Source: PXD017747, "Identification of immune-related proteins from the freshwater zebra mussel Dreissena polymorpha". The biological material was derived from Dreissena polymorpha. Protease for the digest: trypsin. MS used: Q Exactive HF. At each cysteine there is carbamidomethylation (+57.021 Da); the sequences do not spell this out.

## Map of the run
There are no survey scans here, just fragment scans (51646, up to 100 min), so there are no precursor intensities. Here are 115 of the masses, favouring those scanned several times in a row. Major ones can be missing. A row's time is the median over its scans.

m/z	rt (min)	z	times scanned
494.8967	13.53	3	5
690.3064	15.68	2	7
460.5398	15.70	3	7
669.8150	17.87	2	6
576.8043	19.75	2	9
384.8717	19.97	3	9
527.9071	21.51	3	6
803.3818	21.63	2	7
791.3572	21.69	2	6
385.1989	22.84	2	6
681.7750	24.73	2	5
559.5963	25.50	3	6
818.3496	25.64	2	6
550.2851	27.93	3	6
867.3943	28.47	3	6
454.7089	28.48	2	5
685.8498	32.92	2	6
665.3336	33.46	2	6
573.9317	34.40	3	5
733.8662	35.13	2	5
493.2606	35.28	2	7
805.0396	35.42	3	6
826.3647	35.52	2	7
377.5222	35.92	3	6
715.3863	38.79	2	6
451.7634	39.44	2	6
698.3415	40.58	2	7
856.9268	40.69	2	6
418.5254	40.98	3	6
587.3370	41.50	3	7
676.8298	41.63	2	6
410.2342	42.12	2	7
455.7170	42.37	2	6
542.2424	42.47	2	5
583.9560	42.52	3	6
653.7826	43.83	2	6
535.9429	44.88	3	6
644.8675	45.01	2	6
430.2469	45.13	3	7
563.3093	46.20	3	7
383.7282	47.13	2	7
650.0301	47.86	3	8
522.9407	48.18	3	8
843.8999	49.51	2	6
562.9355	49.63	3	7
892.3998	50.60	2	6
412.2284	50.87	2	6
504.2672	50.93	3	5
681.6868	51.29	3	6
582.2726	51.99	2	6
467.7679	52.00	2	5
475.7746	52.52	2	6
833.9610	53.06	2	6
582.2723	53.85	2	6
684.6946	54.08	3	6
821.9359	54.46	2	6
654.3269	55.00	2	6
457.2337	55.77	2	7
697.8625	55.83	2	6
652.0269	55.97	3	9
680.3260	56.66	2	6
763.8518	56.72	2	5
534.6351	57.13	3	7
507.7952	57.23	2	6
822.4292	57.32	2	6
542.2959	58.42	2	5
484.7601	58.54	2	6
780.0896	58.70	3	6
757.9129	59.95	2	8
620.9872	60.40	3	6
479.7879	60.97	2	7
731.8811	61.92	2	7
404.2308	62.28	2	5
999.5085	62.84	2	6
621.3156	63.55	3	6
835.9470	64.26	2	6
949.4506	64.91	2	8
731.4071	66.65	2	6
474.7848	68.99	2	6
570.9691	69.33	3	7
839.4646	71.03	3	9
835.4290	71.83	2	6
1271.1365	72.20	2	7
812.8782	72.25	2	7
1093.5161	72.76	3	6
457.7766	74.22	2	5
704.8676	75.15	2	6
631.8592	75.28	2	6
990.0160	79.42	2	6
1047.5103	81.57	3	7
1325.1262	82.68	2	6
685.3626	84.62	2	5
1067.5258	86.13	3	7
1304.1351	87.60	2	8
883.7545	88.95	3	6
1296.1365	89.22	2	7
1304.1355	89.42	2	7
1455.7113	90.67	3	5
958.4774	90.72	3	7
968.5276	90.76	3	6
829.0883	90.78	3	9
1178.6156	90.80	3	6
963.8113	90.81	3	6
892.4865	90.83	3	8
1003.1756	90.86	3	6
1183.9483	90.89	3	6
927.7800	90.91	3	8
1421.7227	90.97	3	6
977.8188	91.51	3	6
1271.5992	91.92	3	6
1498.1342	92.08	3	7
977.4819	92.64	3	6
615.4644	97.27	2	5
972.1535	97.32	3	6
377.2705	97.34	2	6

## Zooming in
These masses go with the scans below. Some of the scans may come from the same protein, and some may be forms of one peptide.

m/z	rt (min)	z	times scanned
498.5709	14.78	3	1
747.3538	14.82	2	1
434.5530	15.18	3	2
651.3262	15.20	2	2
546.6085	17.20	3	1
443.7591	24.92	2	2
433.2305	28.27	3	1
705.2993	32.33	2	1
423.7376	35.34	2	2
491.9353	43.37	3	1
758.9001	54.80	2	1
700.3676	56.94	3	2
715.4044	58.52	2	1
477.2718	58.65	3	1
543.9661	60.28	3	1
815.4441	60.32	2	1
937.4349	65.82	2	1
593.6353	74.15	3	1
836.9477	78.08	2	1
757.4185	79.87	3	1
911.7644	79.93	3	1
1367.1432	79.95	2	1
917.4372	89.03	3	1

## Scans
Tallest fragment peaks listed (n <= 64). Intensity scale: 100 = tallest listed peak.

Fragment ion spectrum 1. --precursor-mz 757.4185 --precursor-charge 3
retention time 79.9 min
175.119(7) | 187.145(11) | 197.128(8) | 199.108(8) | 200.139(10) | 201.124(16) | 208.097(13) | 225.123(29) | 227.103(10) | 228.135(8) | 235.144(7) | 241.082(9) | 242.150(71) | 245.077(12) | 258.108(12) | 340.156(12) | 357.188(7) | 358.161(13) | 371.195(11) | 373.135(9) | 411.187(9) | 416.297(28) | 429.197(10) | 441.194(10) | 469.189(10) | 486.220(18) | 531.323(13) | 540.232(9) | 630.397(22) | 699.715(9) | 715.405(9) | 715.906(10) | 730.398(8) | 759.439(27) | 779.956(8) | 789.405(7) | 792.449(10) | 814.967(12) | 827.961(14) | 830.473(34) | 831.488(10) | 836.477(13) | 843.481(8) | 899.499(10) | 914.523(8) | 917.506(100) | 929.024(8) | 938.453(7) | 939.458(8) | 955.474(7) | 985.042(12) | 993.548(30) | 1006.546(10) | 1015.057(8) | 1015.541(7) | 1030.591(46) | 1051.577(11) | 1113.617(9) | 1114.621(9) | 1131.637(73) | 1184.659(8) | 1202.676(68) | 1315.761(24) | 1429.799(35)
Fragment annotation: 416.30 = y3, 531.32 = y4, 630.40 = y5, 759.44 = y6, 830.47 = y7, 917.51 = y8, 1030.59 = y9, 1131.64 = y10, 1202.68 = y11, 1315.76 = y12, 1429.80 = y13, 715.41 = y13++, 836.48 = y15++, 1015.06 = y18++, 242.15 = b2, 371.20 = b3, 486.22 = b4, 955.47 = b8, 200.14 = y3-NH3++, 899.50 = y8-H2O, 1113.62 = y10-H2O, 1114.62 = y10-NH3, 1184.66 = y11-H2O, 792.45 = y14-NH3++, 827.96 = y15-NH3++, 1006.55 = y18-NH3++, 225.12 = b2-NH3, 469.19 = b4-NH3, 938.45 = b8-NH3, 201.12 = internal LS, 228.14 = internal NL, 245.08 = internal ED, 258.11 = internal QE, 357.19 = internal AK[+43.0058]N, 358.16 = internal EDI, 373.14 = internal QED, 429.20 = internal EDIA, 715.91 = y13++ 13C, 939.46 = b8-NH3 13C
Top hit: IQEDIAK[+43.0058]NLATLSAEVDRLK - high, 90%

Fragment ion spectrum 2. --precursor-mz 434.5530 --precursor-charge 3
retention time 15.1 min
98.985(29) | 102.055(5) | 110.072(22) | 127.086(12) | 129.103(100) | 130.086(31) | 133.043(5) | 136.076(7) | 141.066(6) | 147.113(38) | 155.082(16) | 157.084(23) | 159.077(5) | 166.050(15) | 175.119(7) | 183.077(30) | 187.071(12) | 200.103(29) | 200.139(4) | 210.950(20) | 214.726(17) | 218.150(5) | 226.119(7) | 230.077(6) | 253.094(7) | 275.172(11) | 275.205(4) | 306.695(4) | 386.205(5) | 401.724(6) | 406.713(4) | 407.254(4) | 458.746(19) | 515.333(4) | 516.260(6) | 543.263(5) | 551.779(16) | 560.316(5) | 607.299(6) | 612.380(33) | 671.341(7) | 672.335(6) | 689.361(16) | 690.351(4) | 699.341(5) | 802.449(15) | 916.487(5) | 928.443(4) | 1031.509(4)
Fragment annotation: 147.11 = y1, 218.15 = y2, 275.17 = y3, 560.32 = y5, 689.36 = y6, 802.45 = y7, 401.72 = y7++, 916.49 = y8, 458.75 = y8++, 1031.51 = y9, 516.26 = y9++, 551.78 = y10++, 200.10 = b2, 129.10 = y1-H2O, 130.09 = y1-NH3, 200.14 = y2-H2O, 386.21 = y4-H2O, 671.34 = y6-H2O, 672.34 = y6-NH3, 543.26 = y10-NH3++, 607.30 = y11-NH3++, 183.08 = b2-NH3, 159.08 = internal AD-CO, 187.07 = internal AD, 230.08 = internal DN, 102.06 = imm(E)
Top hit: AQADNLEREGAK - very high, 99%

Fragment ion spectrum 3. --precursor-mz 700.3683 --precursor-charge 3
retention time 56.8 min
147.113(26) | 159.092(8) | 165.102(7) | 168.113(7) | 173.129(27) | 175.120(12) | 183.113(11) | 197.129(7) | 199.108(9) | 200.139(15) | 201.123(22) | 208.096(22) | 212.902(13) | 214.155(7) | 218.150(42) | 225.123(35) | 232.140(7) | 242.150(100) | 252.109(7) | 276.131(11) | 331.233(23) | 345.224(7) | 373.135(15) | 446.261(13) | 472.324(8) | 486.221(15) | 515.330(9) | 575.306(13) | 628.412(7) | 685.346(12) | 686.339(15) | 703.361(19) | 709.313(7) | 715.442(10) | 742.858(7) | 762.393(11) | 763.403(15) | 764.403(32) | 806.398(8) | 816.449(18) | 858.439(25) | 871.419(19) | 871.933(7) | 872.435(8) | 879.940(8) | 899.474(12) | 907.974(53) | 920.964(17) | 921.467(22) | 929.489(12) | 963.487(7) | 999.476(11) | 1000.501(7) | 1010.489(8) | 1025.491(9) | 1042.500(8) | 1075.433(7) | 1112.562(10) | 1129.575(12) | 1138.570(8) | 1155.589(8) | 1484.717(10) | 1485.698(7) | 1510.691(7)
Fragment annotation: 147.11 = y1, 218.15 = y2, 331.23 = y3, 446.26 = y4, 575.31 = y5, 703.36 = y6, 816.45 = y7, 879.94 = y14++, 929.49 = y15++, 242.15 = b2, 1112.56 = b9, 200.14 = y2-H2O, 201.12 = y2-NH3, 685.35 = y6-H2O, 686.34 = y6-NH3, 871.42 = y14-NH3++, 920.96 = y15-NH3++, 225.12 = b2-NH3, 214.16 = a2, 373.14 = internal QED, 486.22 = internal IQED, 159.09 = imm(W), 921.47 = y15-NH3++ 13C
Top hit: LQVNADREWK[+43.0058]IQEDIAK - high, 90%

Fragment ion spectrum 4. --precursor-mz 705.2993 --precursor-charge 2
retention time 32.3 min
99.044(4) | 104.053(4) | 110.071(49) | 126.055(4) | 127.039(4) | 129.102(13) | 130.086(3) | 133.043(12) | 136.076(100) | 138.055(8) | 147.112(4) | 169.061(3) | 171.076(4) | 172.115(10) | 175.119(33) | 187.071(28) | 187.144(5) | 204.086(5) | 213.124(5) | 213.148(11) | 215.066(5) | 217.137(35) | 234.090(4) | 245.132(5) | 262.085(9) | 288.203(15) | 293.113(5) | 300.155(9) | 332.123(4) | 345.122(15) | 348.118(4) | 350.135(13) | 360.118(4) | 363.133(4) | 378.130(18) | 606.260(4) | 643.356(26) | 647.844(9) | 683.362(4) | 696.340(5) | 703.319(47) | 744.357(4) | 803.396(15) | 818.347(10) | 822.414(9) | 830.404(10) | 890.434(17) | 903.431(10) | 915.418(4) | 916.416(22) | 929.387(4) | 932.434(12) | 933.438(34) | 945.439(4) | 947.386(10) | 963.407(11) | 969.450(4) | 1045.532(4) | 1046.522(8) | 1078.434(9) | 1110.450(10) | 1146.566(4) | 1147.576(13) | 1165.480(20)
Fragment annotation: 147.11 = y1, 606.26 = y5, 703.32 = y6, 818.35 = y7, 947.39 = y8, 1110.45 = y9, 187.07 = b2, 300.16 = b3, 129.10 = y1-H2O, 130.09 = y1-NH3, 169.06 = b2-H2O, 133.04 = imm(C(cam)), 136.08 = imm(Y)
Top hit: EGLYEDPNNCAK - high, 85%

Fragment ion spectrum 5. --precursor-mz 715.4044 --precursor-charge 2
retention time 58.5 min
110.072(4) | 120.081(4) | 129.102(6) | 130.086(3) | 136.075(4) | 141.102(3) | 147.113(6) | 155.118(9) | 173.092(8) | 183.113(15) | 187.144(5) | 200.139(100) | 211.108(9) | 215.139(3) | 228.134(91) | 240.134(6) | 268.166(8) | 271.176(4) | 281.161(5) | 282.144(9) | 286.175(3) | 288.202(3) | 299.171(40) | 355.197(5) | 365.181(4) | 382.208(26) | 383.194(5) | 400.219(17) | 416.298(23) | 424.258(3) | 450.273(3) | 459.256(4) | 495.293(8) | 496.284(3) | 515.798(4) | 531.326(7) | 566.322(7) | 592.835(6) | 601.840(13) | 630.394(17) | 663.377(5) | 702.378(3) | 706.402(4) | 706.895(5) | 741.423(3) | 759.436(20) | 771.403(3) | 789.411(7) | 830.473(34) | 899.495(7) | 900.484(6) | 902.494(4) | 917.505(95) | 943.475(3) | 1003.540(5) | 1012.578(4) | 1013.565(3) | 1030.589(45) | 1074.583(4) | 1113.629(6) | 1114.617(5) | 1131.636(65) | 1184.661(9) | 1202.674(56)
Against scan 1, this peptide measures about 840.44 Da lighter. Recurring here: scan 1's y4, y5, y6, y7, y8, y9, y10 and y11.
Fragment annotation: 147.11 = y1, 416.30 = y3, 531.33 = y4, 630.39 = y5, 759.44 = y6, 830.47 = y7, 917.51 = y8, 459.26 = y8++, 1030.59 = y9, 515.80 = y9++, 1131.64 = y10, 566.32 = y10++, 1202.67 = y11, 601.84 = y11++, 228.13 = b2, 299.17 = b3, 400.22 = b4, 129.10 = y1-H2O, 130.09 = y1-NH3, 741.42 = y6-H2O, 900.48 = y8-NH3, 1012.58 = y9-H2O, 1013.57 = y9-NH3, 1113.63 = y10-H2O, 1114.62 = y10-NH3, 1184.66 = y11-H2O, 592.84 = y11-H2O++, 211.11 = b2-NH3, 281.16 = b3-H2O, 282.14 = b3-NH3, 382.21 = b4-H2O, 383.19 = b4-NH3, 495.29 = b5-H2O, 200.14 = a2, 271.18 = a3, 706.40 = p-H2O++, 706.90 = p-NH3++, 173.09 = internal AT, 187.14 = internal TL-CO, 215.14 = internal TL, 268.17 = internal LAT-H2O, 286.18 = internal LAT
Top hit: NLATLSAEVDRLK - very high, 99%

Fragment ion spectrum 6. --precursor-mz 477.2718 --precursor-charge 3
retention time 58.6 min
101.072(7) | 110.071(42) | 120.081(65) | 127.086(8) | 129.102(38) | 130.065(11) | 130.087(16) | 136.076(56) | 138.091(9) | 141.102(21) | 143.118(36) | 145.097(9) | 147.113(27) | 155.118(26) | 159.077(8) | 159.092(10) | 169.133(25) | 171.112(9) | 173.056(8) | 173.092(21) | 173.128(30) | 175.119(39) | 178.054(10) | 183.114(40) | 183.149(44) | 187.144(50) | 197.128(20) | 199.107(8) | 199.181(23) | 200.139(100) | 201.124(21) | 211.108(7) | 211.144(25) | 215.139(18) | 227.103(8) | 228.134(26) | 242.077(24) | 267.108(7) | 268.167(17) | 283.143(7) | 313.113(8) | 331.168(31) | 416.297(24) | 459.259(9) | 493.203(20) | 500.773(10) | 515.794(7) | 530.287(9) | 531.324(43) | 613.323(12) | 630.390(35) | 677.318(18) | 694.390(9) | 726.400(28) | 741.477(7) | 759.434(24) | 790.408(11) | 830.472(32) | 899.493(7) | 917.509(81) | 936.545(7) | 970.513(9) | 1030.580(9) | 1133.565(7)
Same neutral mass as scan 5, in a different charge state and at about the same time. Recurring here: that scan's y4, y5, y6, y7, y8, y8++, y9 and y9++.
Fragment annotation: 147.11 = y1, 416.30 = y3, 531.32 = y4, 630.39 = y5, 759.43 = y6, 830.47 = y7, 917.51 = y8, 459.26 = y8++, 1030.58 = y9, 515.79 = y9++, 228.13 = b2, 899.49 = b9, 129.10 = y1-H2O, 130.09 = y1-NH3, 211.11 = b2-NH3, 200.14 = a2
Top hit: NLATLSAEVDRLK - very high, 99%

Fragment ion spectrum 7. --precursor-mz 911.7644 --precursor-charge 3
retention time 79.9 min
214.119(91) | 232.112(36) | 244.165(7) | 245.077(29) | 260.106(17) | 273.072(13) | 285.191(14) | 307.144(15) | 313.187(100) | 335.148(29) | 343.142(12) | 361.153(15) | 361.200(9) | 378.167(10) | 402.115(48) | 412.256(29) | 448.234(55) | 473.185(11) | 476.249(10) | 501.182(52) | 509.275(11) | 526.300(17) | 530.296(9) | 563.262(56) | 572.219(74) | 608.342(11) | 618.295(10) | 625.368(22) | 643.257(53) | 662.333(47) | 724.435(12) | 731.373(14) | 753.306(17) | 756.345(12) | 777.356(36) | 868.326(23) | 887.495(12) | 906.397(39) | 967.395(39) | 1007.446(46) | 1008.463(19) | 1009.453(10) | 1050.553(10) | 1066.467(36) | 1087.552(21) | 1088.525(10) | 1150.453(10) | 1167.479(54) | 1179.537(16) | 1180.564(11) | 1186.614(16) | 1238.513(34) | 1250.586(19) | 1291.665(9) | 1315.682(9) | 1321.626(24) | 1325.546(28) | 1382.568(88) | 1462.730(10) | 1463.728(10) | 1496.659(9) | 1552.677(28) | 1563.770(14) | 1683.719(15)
Fragment annotation: 335.15 = y2, 448.23 = y3, 563.26 = y4, 662.33 = y5, 777.36 = y6, 906.40 = y7, 1007.45 = y8, 1167.48 = y9, 1238.51 = y10, 1325.55 = y11, 1382.57 = y12, 1552.68 = y14, 1683.72 = y15, 214.12 = b2, 313.19 = b3, 412.26 = b4, 526.30 = b6, 625.37 = b7, 724.44 = b8, 887.50 = b9, 1050.55 = b10, 1150.45 = y9-NH3, 509.28 = b6-NH3, 608.34 = b7-NH3, 285.19 = a3, 245.08 = internal ED
Top hit: NVVVGGVVYYMGIGSACTEDVDICR - very high, 99%

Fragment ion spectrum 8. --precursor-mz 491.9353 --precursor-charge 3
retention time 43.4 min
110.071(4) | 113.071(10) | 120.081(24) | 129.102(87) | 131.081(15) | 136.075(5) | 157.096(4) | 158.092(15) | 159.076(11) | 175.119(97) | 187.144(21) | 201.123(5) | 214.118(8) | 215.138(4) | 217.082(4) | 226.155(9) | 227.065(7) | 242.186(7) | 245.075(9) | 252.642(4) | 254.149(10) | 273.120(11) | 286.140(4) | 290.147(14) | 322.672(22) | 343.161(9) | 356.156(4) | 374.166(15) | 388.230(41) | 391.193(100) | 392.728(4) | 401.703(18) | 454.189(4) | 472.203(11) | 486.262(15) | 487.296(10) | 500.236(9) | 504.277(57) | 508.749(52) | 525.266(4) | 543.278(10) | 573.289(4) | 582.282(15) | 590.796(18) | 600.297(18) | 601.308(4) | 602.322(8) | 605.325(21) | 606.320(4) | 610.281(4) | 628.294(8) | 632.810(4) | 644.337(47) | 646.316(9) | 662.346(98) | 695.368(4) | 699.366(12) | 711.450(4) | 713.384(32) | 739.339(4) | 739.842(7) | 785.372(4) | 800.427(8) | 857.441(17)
Fragment annotation: 175.12 = y1, 290.15 = y2, 391.19 = y3, 504.28 = y4, 252.64 = y4++, 605.33 = y5, 662.35 = y6, 242.19 = b2, 713.38 = b7, 158.09 = y1-NH3, 273.12 = y2-NH3, 374.17 = y3-NH3, 644.34 = y6-H2O, 322.67 = y6-H2O++, 800.43 = y8-H2O, 857.44 = y9-H2O, 543.28 = y11-H2O++, 695.37 = b7-H2O, 129.10 = internal GV-CO, 131.08 = internal GT-CO, 157.10 = internal GV, 159.08 = internal GT, 187.14 = internal TI-CO, 214.12 = internal GGV, 215.14 = internal TI, 217.08 = internal TD, 227.07 = internal ED-H2O, 245.08 = internal ED, 286.14 = internal DLG, 343.16 = internal DLGG
Top hit: IKEDLGGVGTITDR - very high, 98%

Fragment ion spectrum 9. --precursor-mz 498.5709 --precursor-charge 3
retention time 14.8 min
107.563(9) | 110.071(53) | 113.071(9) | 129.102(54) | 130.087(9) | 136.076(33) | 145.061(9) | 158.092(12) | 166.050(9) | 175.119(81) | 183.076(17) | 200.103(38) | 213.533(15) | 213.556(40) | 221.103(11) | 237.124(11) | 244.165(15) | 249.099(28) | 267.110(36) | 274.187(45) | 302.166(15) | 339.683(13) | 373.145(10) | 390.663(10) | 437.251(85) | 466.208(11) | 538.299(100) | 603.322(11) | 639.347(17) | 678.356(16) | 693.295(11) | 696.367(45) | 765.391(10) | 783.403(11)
Fragment annotation: 175.12 = y1, 274.19 = y2, 437.25 = y3, 538.30 = y4, 639.35 = y5, 696.37 = y6, 783.40 = y7, 200.10 = b2, 466.21 = b4, 158.09 = y1-NH3, 678.36 = y6-H2O, 339.68 = y6-H2O++, 765.39 = y7-H2O, 183.08 = b2-NH3, 693.30 = b7-H2O, 145.06 = internal SG, 249.10 = internal EH-H2O, 267.11 = internal EH, 110.07 = imm(H), 136.08 = imm(Y)
Top hit: AQEHSGTSGTTYVR - very high, 99%

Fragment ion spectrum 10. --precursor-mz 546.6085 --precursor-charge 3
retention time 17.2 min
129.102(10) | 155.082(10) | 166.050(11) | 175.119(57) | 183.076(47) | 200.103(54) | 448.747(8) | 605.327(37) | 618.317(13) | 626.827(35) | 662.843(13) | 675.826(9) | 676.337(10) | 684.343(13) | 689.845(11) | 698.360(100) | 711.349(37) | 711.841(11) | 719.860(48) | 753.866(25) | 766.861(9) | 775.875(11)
Fragment annotation: 175.12 = y1, 448.75 = y7++, 626.83 = y10++, 684.34 = y11++, 719.86 = y12++, 200.10 = b2, 618.32 = y10-NH3++, 675.83 = y11-NH3++, 711.35 = y12-NH3++, 183.08 = b2-NH3
Top hit: AQADNLEREGAK[+43.0058]HR - very low, 35%

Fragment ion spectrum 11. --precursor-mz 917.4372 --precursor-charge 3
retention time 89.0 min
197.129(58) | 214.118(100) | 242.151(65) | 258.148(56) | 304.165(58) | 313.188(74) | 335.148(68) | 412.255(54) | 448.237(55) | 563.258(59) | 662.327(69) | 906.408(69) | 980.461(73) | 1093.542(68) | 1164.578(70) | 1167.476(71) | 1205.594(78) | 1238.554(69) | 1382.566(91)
Fragment annotation: 335.15 = y2, 448.24 = y3, 563.26 = y4, 662.33 = y5, 906.41 = y7, 1167.48 = y9, 1382.57 = y12, 214.12 = b2, 313.19 = b3, 412.26 = b4
Top hit: NVVVGGVVYYM[+15.9949]GIGSACTEDVDICR at M+1 - high, 90%

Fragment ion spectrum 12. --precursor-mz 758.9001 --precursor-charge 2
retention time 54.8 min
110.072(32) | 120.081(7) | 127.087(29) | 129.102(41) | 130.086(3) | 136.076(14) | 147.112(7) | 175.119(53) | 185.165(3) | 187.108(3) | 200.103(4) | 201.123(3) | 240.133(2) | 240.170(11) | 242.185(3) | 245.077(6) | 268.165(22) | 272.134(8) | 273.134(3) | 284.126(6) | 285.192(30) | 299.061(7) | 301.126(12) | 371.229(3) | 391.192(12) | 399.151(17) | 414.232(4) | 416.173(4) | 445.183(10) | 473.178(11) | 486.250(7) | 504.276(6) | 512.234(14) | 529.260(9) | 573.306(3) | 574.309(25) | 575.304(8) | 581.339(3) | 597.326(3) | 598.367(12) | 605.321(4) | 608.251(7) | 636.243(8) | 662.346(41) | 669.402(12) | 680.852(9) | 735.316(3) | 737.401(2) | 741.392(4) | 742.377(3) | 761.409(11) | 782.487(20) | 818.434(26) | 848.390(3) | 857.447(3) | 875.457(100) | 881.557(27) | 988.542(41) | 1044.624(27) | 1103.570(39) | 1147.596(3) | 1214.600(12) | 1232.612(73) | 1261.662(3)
Compared with scan 8, this peptide measures about 43.00 Da heavier. Recurring here: scan 8's y1, y3, y4, y5 and y6. Shifted by that mass: that scan's b2 to 285.19.
Fragment annotation: 175.12 = y1, 391.19 = y3, 504.28 = y4, 605.32 = y5, 662.35 = y6, 761.41 = y7, 818.43 = y8, 875.46 = y9, 988.54 = y10, 1103.57 = y11, 1232.61 = y12, 285.19 = b2, 414.23 = b3, 529.26 = b4, 272.13 = y2-H2O, 857.45 = y9-H2O, 1214.60 = y12-H2O, 268.17 = b2-NH3, 512.23 = b4-NH3, 245.08 = internal ED, 371.23 = internal VGTI
Top hit: IK[+43.0058]EDLGGVGTITDR - moderate, 80% / [+43.0058]-IKEDLGGVGTITDR - very low, 10%
Positional isomers that this scan does not fully resolve.

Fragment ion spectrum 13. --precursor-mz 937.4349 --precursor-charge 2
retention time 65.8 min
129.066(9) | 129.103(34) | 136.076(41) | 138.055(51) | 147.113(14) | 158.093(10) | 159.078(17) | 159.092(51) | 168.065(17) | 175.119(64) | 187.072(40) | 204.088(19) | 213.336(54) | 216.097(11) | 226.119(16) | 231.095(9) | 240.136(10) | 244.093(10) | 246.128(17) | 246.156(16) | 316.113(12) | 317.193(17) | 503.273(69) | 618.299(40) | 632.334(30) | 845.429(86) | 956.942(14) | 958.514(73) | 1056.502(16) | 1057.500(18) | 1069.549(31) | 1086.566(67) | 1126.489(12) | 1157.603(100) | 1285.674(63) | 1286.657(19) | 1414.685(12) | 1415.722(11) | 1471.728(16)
Fragment annotation: 175.12 = y1, 246.16 = y2, 317.19 = y3, 503.27 = y4, 618.30 = y5, 845.43 = y7, 958.51 = y8, 1086.57 = y9, 1157.60 = y10, 1285.67 = y11, 1471.73 = y13, 187.07 = b2, 316.11 = b3, 158.09 = y1-NH3, 1069.55 = y9-NH3, 159.08 = a2, 159.09 = imm(W)
Top hit: ADESGEQAQLNLDWAAR - very high, 99%

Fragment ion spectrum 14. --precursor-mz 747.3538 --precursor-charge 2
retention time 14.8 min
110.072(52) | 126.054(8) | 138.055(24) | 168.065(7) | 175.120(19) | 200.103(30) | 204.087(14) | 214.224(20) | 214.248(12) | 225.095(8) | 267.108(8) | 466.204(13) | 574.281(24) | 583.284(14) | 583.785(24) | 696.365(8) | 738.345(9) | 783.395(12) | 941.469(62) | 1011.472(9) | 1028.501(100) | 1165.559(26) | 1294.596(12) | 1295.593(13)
Same neutral mass as scan 9, in a different charge state and at about the same time. The peaks in common include scan 9's b2, b4, y1, y6 and y7.
Fragment annotation: 175.12 = y1, 696.37 = y6, 783.40 = y7, 941.47 = y9, 1028.50 = y10, 1165.56 = y11, 583.28 = y11++, 1294.60 = y12, 200.10 = b2, 466.20 = b4, 1011.47 = y10-NH3, 574.28 = y11-H2O++, 738.35 = p-H2O++, 267.11 = internal EH, 110.07 = imm(H), 1295.59 = y12 13C
Top hit: AQEHSGTSGTTYVR - very high, 99%

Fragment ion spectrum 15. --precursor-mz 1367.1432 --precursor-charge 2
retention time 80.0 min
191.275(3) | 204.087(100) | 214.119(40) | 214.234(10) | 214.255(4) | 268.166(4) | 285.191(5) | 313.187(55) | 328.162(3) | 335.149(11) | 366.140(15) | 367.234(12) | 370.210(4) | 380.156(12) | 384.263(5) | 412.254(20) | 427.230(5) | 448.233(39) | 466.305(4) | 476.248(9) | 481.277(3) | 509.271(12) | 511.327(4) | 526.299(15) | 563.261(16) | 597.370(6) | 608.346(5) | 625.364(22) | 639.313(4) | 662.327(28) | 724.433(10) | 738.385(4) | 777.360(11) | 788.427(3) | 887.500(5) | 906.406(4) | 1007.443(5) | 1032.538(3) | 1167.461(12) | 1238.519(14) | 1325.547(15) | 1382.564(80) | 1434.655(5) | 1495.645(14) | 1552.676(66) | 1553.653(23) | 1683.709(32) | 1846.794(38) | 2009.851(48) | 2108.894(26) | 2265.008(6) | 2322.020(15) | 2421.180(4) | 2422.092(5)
The same neutral mass as scan 7, in a different charge state and at about the same time. Shared peaks include that scan's y7, y8, y9, y10, y11, y12, y14 and y15.
Fragment annotation: 335.15 = y2, 448.23 = y3, 563.26 = y4, 662.33 = y5, 777.36 = y6, 906.41 = y7, 1007.44 = y8, 1167.46 = y9, 1238.52 = y10, 1325.55 = y11, 1382.56 = y12, 1495.65 = y13, 1552.68 = y14, 1683.71 = y15, 1846.79 = y16, 2009.85 = y17, 2108.89 = y18, 2265.01 = y20, 2322.02 = y21, 214.12 = b2, 313.19 = b3, 412.25 = b4, 526.30 = b6, 625.36 = b7, 724.43 = b8, 887.50 = b9, 509.27 = b6-NH3, 608.35 = b7-NH3, 1032.54 = b10-H2O, 285.19 = a3, 384.26 = a4, 597.37 = a7
Top hit: NVVVGGVVYYMGIGSACTEDVDICR - very high, 99%

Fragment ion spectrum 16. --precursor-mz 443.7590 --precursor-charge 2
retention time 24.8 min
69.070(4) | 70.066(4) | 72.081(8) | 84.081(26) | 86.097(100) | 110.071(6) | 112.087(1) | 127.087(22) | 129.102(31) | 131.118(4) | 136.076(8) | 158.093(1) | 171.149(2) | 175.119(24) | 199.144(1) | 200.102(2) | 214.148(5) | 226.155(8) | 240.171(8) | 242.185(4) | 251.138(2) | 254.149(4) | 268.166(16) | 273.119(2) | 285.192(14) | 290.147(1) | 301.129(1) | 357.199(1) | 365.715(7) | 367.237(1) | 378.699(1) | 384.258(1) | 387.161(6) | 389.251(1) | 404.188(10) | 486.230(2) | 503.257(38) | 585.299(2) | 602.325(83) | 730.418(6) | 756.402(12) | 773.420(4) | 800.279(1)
Fragment annotation: 175.12 = y1, 290.15 = y2, 404.19 = y3, 503.26 = y4, 602.33 = y5, 773.42 = y6, 285.19 = b2, 384.26 = b3, 158.09 = y1-NH3, 273.12 = y2-NH3, 387.16 = y3-NH3, 486.23 = y4-NH3, 585.30 = y5-NH3, 756.40 = y6-NH3, 378.70 = y6-NH3++, 268.17 = b2-NH3, 367.24 = b3-NH3, 171.15 = internal VV-CO, 199.14 = internal VV, 72.08 = imm(V), 86.10 = imm(L/I), 112.09 = imm(R-NH3)
Top hit: IK[+43.0058]VVNDR - moderate, 70% / [+43.0058]-IKVVNDR - very low, 20%
Positional isomers that this scan does not fully resolve.

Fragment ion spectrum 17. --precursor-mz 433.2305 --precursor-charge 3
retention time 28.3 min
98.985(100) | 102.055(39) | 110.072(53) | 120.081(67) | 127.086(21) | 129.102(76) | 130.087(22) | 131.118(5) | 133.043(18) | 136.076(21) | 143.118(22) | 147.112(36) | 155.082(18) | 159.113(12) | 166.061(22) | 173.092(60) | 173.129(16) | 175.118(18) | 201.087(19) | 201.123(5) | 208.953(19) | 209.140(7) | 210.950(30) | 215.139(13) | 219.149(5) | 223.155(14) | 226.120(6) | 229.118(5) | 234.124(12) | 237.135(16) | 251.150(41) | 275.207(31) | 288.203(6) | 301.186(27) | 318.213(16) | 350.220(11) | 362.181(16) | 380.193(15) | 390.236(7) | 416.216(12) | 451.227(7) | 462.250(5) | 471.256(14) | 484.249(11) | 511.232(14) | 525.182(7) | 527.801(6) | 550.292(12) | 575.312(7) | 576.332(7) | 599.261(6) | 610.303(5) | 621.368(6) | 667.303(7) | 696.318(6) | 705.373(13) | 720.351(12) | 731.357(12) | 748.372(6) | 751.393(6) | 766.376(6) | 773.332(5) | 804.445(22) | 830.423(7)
Fragment annotation: 147.11 = y1, 275.21 = y2, 390.24 = y3, 576.33 = y5, 705.37 = y6, 804.45 = y7, 471.26 = y8++, 527.80 = y9++, 129.10 = y1-H2O, 130.09 = y1-NH3, 462.25 = y8-H2O++, 102.06 = imm(E), 110.07 = imm(H)
Top hit: [+43.0058]-AEIHVESVDKK - very low, 35% / AEIHVESVDK[+43.0058]K - very low, 5%
Positional isomers that this scan does not fully resolve.

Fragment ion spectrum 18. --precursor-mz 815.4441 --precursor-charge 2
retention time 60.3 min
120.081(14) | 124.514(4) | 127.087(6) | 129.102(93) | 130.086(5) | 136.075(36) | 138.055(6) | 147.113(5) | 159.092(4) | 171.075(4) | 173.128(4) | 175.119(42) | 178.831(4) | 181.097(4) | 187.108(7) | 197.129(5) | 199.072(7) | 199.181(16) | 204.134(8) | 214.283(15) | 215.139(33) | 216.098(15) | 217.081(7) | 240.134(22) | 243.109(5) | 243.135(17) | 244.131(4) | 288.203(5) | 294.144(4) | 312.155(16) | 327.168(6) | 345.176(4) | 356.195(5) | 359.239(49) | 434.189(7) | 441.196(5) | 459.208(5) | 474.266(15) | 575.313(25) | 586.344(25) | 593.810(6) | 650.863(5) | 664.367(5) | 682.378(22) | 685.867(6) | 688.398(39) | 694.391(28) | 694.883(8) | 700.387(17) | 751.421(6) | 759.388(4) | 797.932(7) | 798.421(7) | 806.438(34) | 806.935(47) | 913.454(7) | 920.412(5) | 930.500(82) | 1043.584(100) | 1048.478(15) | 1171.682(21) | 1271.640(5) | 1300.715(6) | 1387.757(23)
Fragment annotation: 175.12 = y1, 288.20 = y2, 359.24 = y3, 474.27 = y4, 575.31 = y5, 688.40 = y6, 930.50 = y8, 1043.58 = y9, 1171.68 = y10, 586.34 = y10++, 1300.72 = y11, 650.86 = y11++, 1387.76 = y12, 243.14 = b2, 459.21 = b4, 700.39 = b6, 1271.64 = b11, 685.87 = y12-NH3++, 312.16 = b3-H2O, 441.20 = b4-H2O, 682.38 = b6-H2O, 215.14 = a2, 806.44 = p-H2O++, 806.94 = p-NH3++, 199.07 = internal SE-H2O, 217.08 = internal SE, 243.11 = internal NQ, 327.17 = internal SEK-H2O, 345.18 = internal SEK, 356.20 = internal LNQ
Top hit: ELSEKLNQLTDAIR - very high, 99%

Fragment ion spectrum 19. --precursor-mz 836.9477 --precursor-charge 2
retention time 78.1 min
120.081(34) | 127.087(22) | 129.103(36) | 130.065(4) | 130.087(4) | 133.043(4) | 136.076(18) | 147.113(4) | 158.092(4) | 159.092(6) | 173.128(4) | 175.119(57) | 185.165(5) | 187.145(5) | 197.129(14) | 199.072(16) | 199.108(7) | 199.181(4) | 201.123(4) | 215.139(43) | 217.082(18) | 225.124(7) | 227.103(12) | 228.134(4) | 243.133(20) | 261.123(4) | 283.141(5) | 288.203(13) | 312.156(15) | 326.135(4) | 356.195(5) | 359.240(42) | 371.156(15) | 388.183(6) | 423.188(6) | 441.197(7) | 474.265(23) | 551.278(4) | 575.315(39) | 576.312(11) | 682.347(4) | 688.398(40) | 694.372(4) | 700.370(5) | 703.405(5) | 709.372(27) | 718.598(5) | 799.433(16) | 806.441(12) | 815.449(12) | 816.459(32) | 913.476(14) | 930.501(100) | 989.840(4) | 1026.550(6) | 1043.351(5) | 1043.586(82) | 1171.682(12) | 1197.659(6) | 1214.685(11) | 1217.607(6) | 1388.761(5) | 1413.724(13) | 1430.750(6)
Against scan 18, this peptide measures about 43.01 Da heavier. Shared peaks include that scan's y1, y2, y3, y4, y5, y6, y8 and y9. Moved by the same mass: scan 18's y10 to 1214.69, y12 to 1430.75.
Fragment annotation: 175.12 = y1, 288.20 = y2, 359.24 = y3, 474.27 = y4, 575.32 = y5, 688.40 = y6, 816.46 = y7, 930.50 = y8, 1043.59 = y9, 1214.69 = y10, 1430.75 = y12, 243.13 = b2, 158.09 = y1-NH3, 799.43 = y7-NH3, 913.48 = y8-NH3, 1026.55 = y9-NH3, 1197.66 = y10-NH3, 1413.72 = y12-NH3, 225.12 = b2-H2O, 312.16 = b3-H2O, 441.20 = b4-H2O, 215.14 = a2, 173.13 = internal LS-CO, 199.07 = internal SE-H2O, 201.12 = internal LS, 217.08 = internal SE, 228.13 = internal LN, 356.20 = internal LNQ, 388.18 = internal SEK[+43.0058]
Top hit: ELSEK[+43.0058]LNQLTDAIR - high, 90%

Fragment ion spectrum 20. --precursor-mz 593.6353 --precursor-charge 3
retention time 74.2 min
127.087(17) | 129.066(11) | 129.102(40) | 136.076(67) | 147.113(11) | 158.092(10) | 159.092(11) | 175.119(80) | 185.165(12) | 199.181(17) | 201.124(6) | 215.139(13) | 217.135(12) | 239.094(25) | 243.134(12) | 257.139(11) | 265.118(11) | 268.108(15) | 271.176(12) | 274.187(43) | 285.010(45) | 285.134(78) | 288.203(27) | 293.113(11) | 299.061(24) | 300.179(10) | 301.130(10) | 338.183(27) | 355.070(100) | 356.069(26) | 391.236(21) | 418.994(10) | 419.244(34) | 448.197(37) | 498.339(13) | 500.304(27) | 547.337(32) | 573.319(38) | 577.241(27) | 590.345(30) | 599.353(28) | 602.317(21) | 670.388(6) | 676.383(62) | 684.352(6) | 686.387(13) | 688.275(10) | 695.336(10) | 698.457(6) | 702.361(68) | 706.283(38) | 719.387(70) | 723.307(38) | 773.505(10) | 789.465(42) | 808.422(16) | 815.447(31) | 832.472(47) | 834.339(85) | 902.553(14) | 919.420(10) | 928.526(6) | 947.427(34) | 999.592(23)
Fragment annotation: 175.12 = y1, 288.20 = y2, 419.24 = y3, 590.35 = y4, 719.39 = y5, 832.47 = y6, 285.13 = b2, 448.20 = b3, 577.24 = b4, 706.28 = b5, 834.34 = b6, 947.43 = b7, 158.09 = y1-NH3, 271.18 = y2-NH3, 573.32 = y4-NH3, 702.36 = y5-NH3, 815.45 = y6-NH3, 928.53 = y7-NH3, 688.28 = b5-H2O, 257.14 = a2, 215.14 = internal LE-CO, 243.13 = internal LE, 265.12 = internal YE-CO, 293.11 = internal YE, 301.13 = internal HY, 136.08 = imm(Y)
Top hit: FHYEEQLLEK[+43.0058]MIR - high, 90%

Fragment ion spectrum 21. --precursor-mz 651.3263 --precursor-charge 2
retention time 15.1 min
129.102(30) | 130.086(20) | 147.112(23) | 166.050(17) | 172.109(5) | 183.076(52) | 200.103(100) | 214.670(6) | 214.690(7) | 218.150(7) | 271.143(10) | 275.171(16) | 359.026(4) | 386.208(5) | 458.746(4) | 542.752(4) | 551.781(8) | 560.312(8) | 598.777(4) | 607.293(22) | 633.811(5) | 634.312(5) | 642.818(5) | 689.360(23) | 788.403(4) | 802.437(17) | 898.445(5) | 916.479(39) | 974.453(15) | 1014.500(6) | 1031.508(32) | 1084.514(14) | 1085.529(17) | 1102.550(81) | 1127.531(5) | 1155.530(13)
Same neutral mass as scan 2, in a different charge state and at about the same time. Shared peaks include scan 2's y3, y5, y6, y7, y8, y8++, y9 and y10++.
Fragment annotation: 147.11 = y1, 218.15 = y2, 275.17 = y3, 560.31 = y5, 689.36 = y6, 802.44 = y7, 916.48 = y8, 458.75 = y8++, 1031.51 = y9, 1102.55 = y10, 551.78 = y10++, 200.10 = b2, 271.14 = b3, 898.45 = b8, 1084.51 = b10, 542.75 = b10++, 1155.53 = b11, 129.10 = y1-H2O, 130.09 = y1-NH3, 386.21 = y4-H2O, 1014.50 = y9-NH3, 1085.53 = y10-NH3, 607.29 = y11-NH3++, 183.08 = b2-NH3, 172.11 = a2, 642.82 = p-NH3++
Top hit: AQADNLEREGAK - very high, 99%

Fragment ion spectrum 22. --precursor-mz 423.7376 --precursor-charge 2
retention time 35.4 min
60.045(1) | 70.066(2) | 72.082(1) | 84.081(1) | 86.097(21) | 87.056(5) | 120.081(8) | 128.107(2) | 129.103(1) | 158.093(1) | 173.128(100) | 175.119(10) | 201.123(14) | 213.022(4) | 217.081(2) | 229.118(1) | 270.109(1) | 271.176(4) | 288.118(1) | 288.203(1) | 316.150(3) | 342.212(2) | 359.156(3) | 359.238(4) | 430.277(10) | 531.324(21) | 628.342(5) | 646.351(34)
Fragment annotation: 175.12 = y1, 288.20 = y2, 359.24 = y3, 430.28 = y4, 531.32 = y5, 646.35 = y6, 201.12 = b2, 316.15 = b3, 158.09 = y1-NH3, 271.18 = y2-NH3, 342.21 = y3-NH3, 628.34 = y6-H2O, 60.05 = a1, 173.13 = a2, 217.08 = internal DT, 229.12 = internal LD, 270.11 = internal DTA-H2O, 288.12 = internal DTA, 359.16 = internal DTAA, 86.10 = imm(L/I)
Top hit: SLDTAALR - very high, 99%

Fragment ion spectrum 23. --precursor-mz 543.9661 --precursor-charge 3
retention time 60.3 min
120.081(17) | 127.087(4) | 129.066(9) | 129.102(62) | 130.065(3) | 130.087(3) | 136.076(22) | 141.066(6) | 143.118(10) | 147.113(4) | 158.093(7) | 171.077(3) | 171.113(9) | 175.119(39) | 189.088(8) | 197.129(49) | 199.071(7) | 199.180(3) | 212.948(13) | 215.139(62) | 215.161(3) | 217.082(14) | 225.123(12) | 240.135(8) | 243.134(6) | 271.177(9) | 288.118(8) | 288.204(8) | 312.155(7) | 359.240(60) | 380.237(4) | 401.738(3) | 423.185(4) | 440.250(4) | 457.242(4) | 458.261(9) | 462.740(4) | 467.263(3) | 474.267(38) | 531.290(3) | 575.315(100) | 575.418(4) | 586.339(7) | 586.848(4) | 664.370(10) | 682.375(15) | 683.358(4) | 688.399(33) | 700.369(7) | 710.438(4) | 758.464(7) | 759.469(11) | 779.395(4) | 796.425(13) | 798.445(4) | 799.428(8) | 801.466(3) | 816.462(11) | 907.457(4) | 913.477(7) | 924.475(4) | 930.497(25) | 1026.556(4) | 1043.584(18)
The same neutral mass as scan 18, at another charge and at about the same time. Shared peaks include that scan's y2, y3, y4, y5, y6, y8, y9 and y10++.
Fragment annotation: 175.12 = y1, 288.20 = y2, 359.24 = y3, 474.27 = y4, 575.32 = y5, 688.40 = y6, 816.46 = y7, 930.50 = y8, 1043.58 = y9, 586.34 = y10++, 243.13 = b2, 158.09 = y1-NH3, 271.18 = y2-NH3, 457.24 = y4-NH3, 798.45 = y7-H2O, 799.43 = y7-NH3, 913.48 = y8-NH3, 1026.56 = y9-NH3, 225.12 = b2-H2O, 312.16 = b3-H2O, 682.38 = b6-H2O, 683.36 = b6-NH3, 796.43 = b7-H2O, 924.48 = b8-H2O, 462.74 = b8-H2O++, 215.14 = a2, 189.09 = internal SE-CO, 199.07 = internal SE-H2O, 217.08 = internal SE, 288.12 = internal TDA, 458.26 = internal LSEK
Top hit: ELSEKLNQLTDAIR - very high, 99%

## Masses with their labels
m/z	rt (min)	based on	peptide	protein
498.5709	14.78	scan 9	AQEHSGTSGTTYVR	a variant or close relative of Short-chain collagen C4-like (A0A9D4ENL0)
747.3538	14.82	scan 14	AQEHSGTSGTTYVR	a variant or close relative of Short-chain collagen C4-like (A0A9D4ENL0)
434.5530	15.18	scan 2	AQADNLEREGAK	Apple domain-containing protein (A0A9D4C9F4)
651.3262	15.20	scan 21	AQADNLEREGAK	Apple domain-containing protein (A0A9D4C9F4)
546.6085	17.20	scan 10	AQADNLEREGAK[+43.0058]HR (only a guess)	Apple domain-containing protein (A0A9D4C9F4), if the peptide is right
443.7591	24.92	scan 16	IK[+43.0058]VVNDR (site uncertain)	Apple domain-containing protein (A0A9D4C9F4)
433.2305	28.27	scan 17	[+43.0058]-AEIHVESVDKK (only a guess)	Short-chain collagen C4-like (A0A9D4ENL0), if the peptide is right
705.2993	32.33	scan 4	EGLYEDPNNCAK	Chitinase (A0A9D4LRT9)
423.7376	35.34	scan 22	SLDTAALR	Apple domain-containing protein (A0A9D4C9F4)
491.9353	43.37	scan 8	IKEDLGGVGTITDR	Apple domain-containing protein (A0A9D4C9F4)
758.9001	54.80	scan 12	IK[+43.0058]EDLGGVGTITDR (site uncertain)	Apple domain-containing protein (A0A9D4C9F4)
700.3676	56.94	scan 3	LQVNADREWK[+43.0058]IQEDIAK	Apple domain-containing protein (A0A9D4C9F4)
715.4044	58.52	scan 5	NLATLSAEVDRLK	Apple domain-containing protein (A0A9D4C9F4)
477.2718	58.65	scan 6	NLATLSAEVDRLK	Apple domain-containing protein (A0A9D4C9F4)
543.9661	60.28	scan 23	ELSEKLNQLTDAIR	Short-chain collagen C4-like (A0A9D4ENL0)
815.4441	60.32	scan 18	ELSEKLNQLTDAIR	Short-chain collagen C4-like (A0A9D4ENL0)
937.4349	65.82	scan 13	ADESGEQAQLNLDWAAR	Chitinase (A0A9D4LRT9)
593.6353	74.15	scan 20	FHYEEQLLEK[+43.0058]MIR	Short-chain collagen C4-like (A0A9D4ENL0)
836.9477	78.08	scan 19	ELSEK[+43.0058]LNQLTDAIR	Short-chain collagen C4-like (A0A9D4ENL0)
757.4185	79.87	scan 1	IQEDIAK[+43.0058]NLATLSAEVDRLK	Apple domain-containing protein (A0A9D4C9F4)
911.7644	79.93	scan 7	NVVVGGVVYYMGIGSACTEDVDICR	Apple domain-containing protein (A0A9D4C9F4)
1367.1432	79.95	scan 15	NVVVGGVVYYMGIGSACTEDVDICR	Apple domain-containing protein (A0A9D4C9F4)
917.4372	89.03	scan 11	NVVVGGVVYYM[+15.9949]GIGSACTEDVDICR at M+1	Apple domain-containing protein (A0A9D4C9F4)

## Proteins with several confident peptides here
- Scans 1, 2, 3, 5, 6, 7, 8, 11, 12, 15, 16, 21 and 22: 8 peptides of Apple domain-containing protein (DPMN_062230, A0A9D4C9F4). These scans cover residues 34-75, 78-85, 132-138, 146-159 and 168-192 of its 329 residues. Scan 10 may belong here too.
- Scans 4 and 13: 2 peptides of Chitinase (DPMN_026058, A0A9D4LRT9). These scans cover residues 230-246 and 618-629 of its 668 residues.
- Scans 9, 14, 18, 19, 20 and 23: 3 peptides of Short-chain collagen C4-like (DPMN_161509, A0A9D4ENL0) or of its close relatives. Scan 17 may belong here too.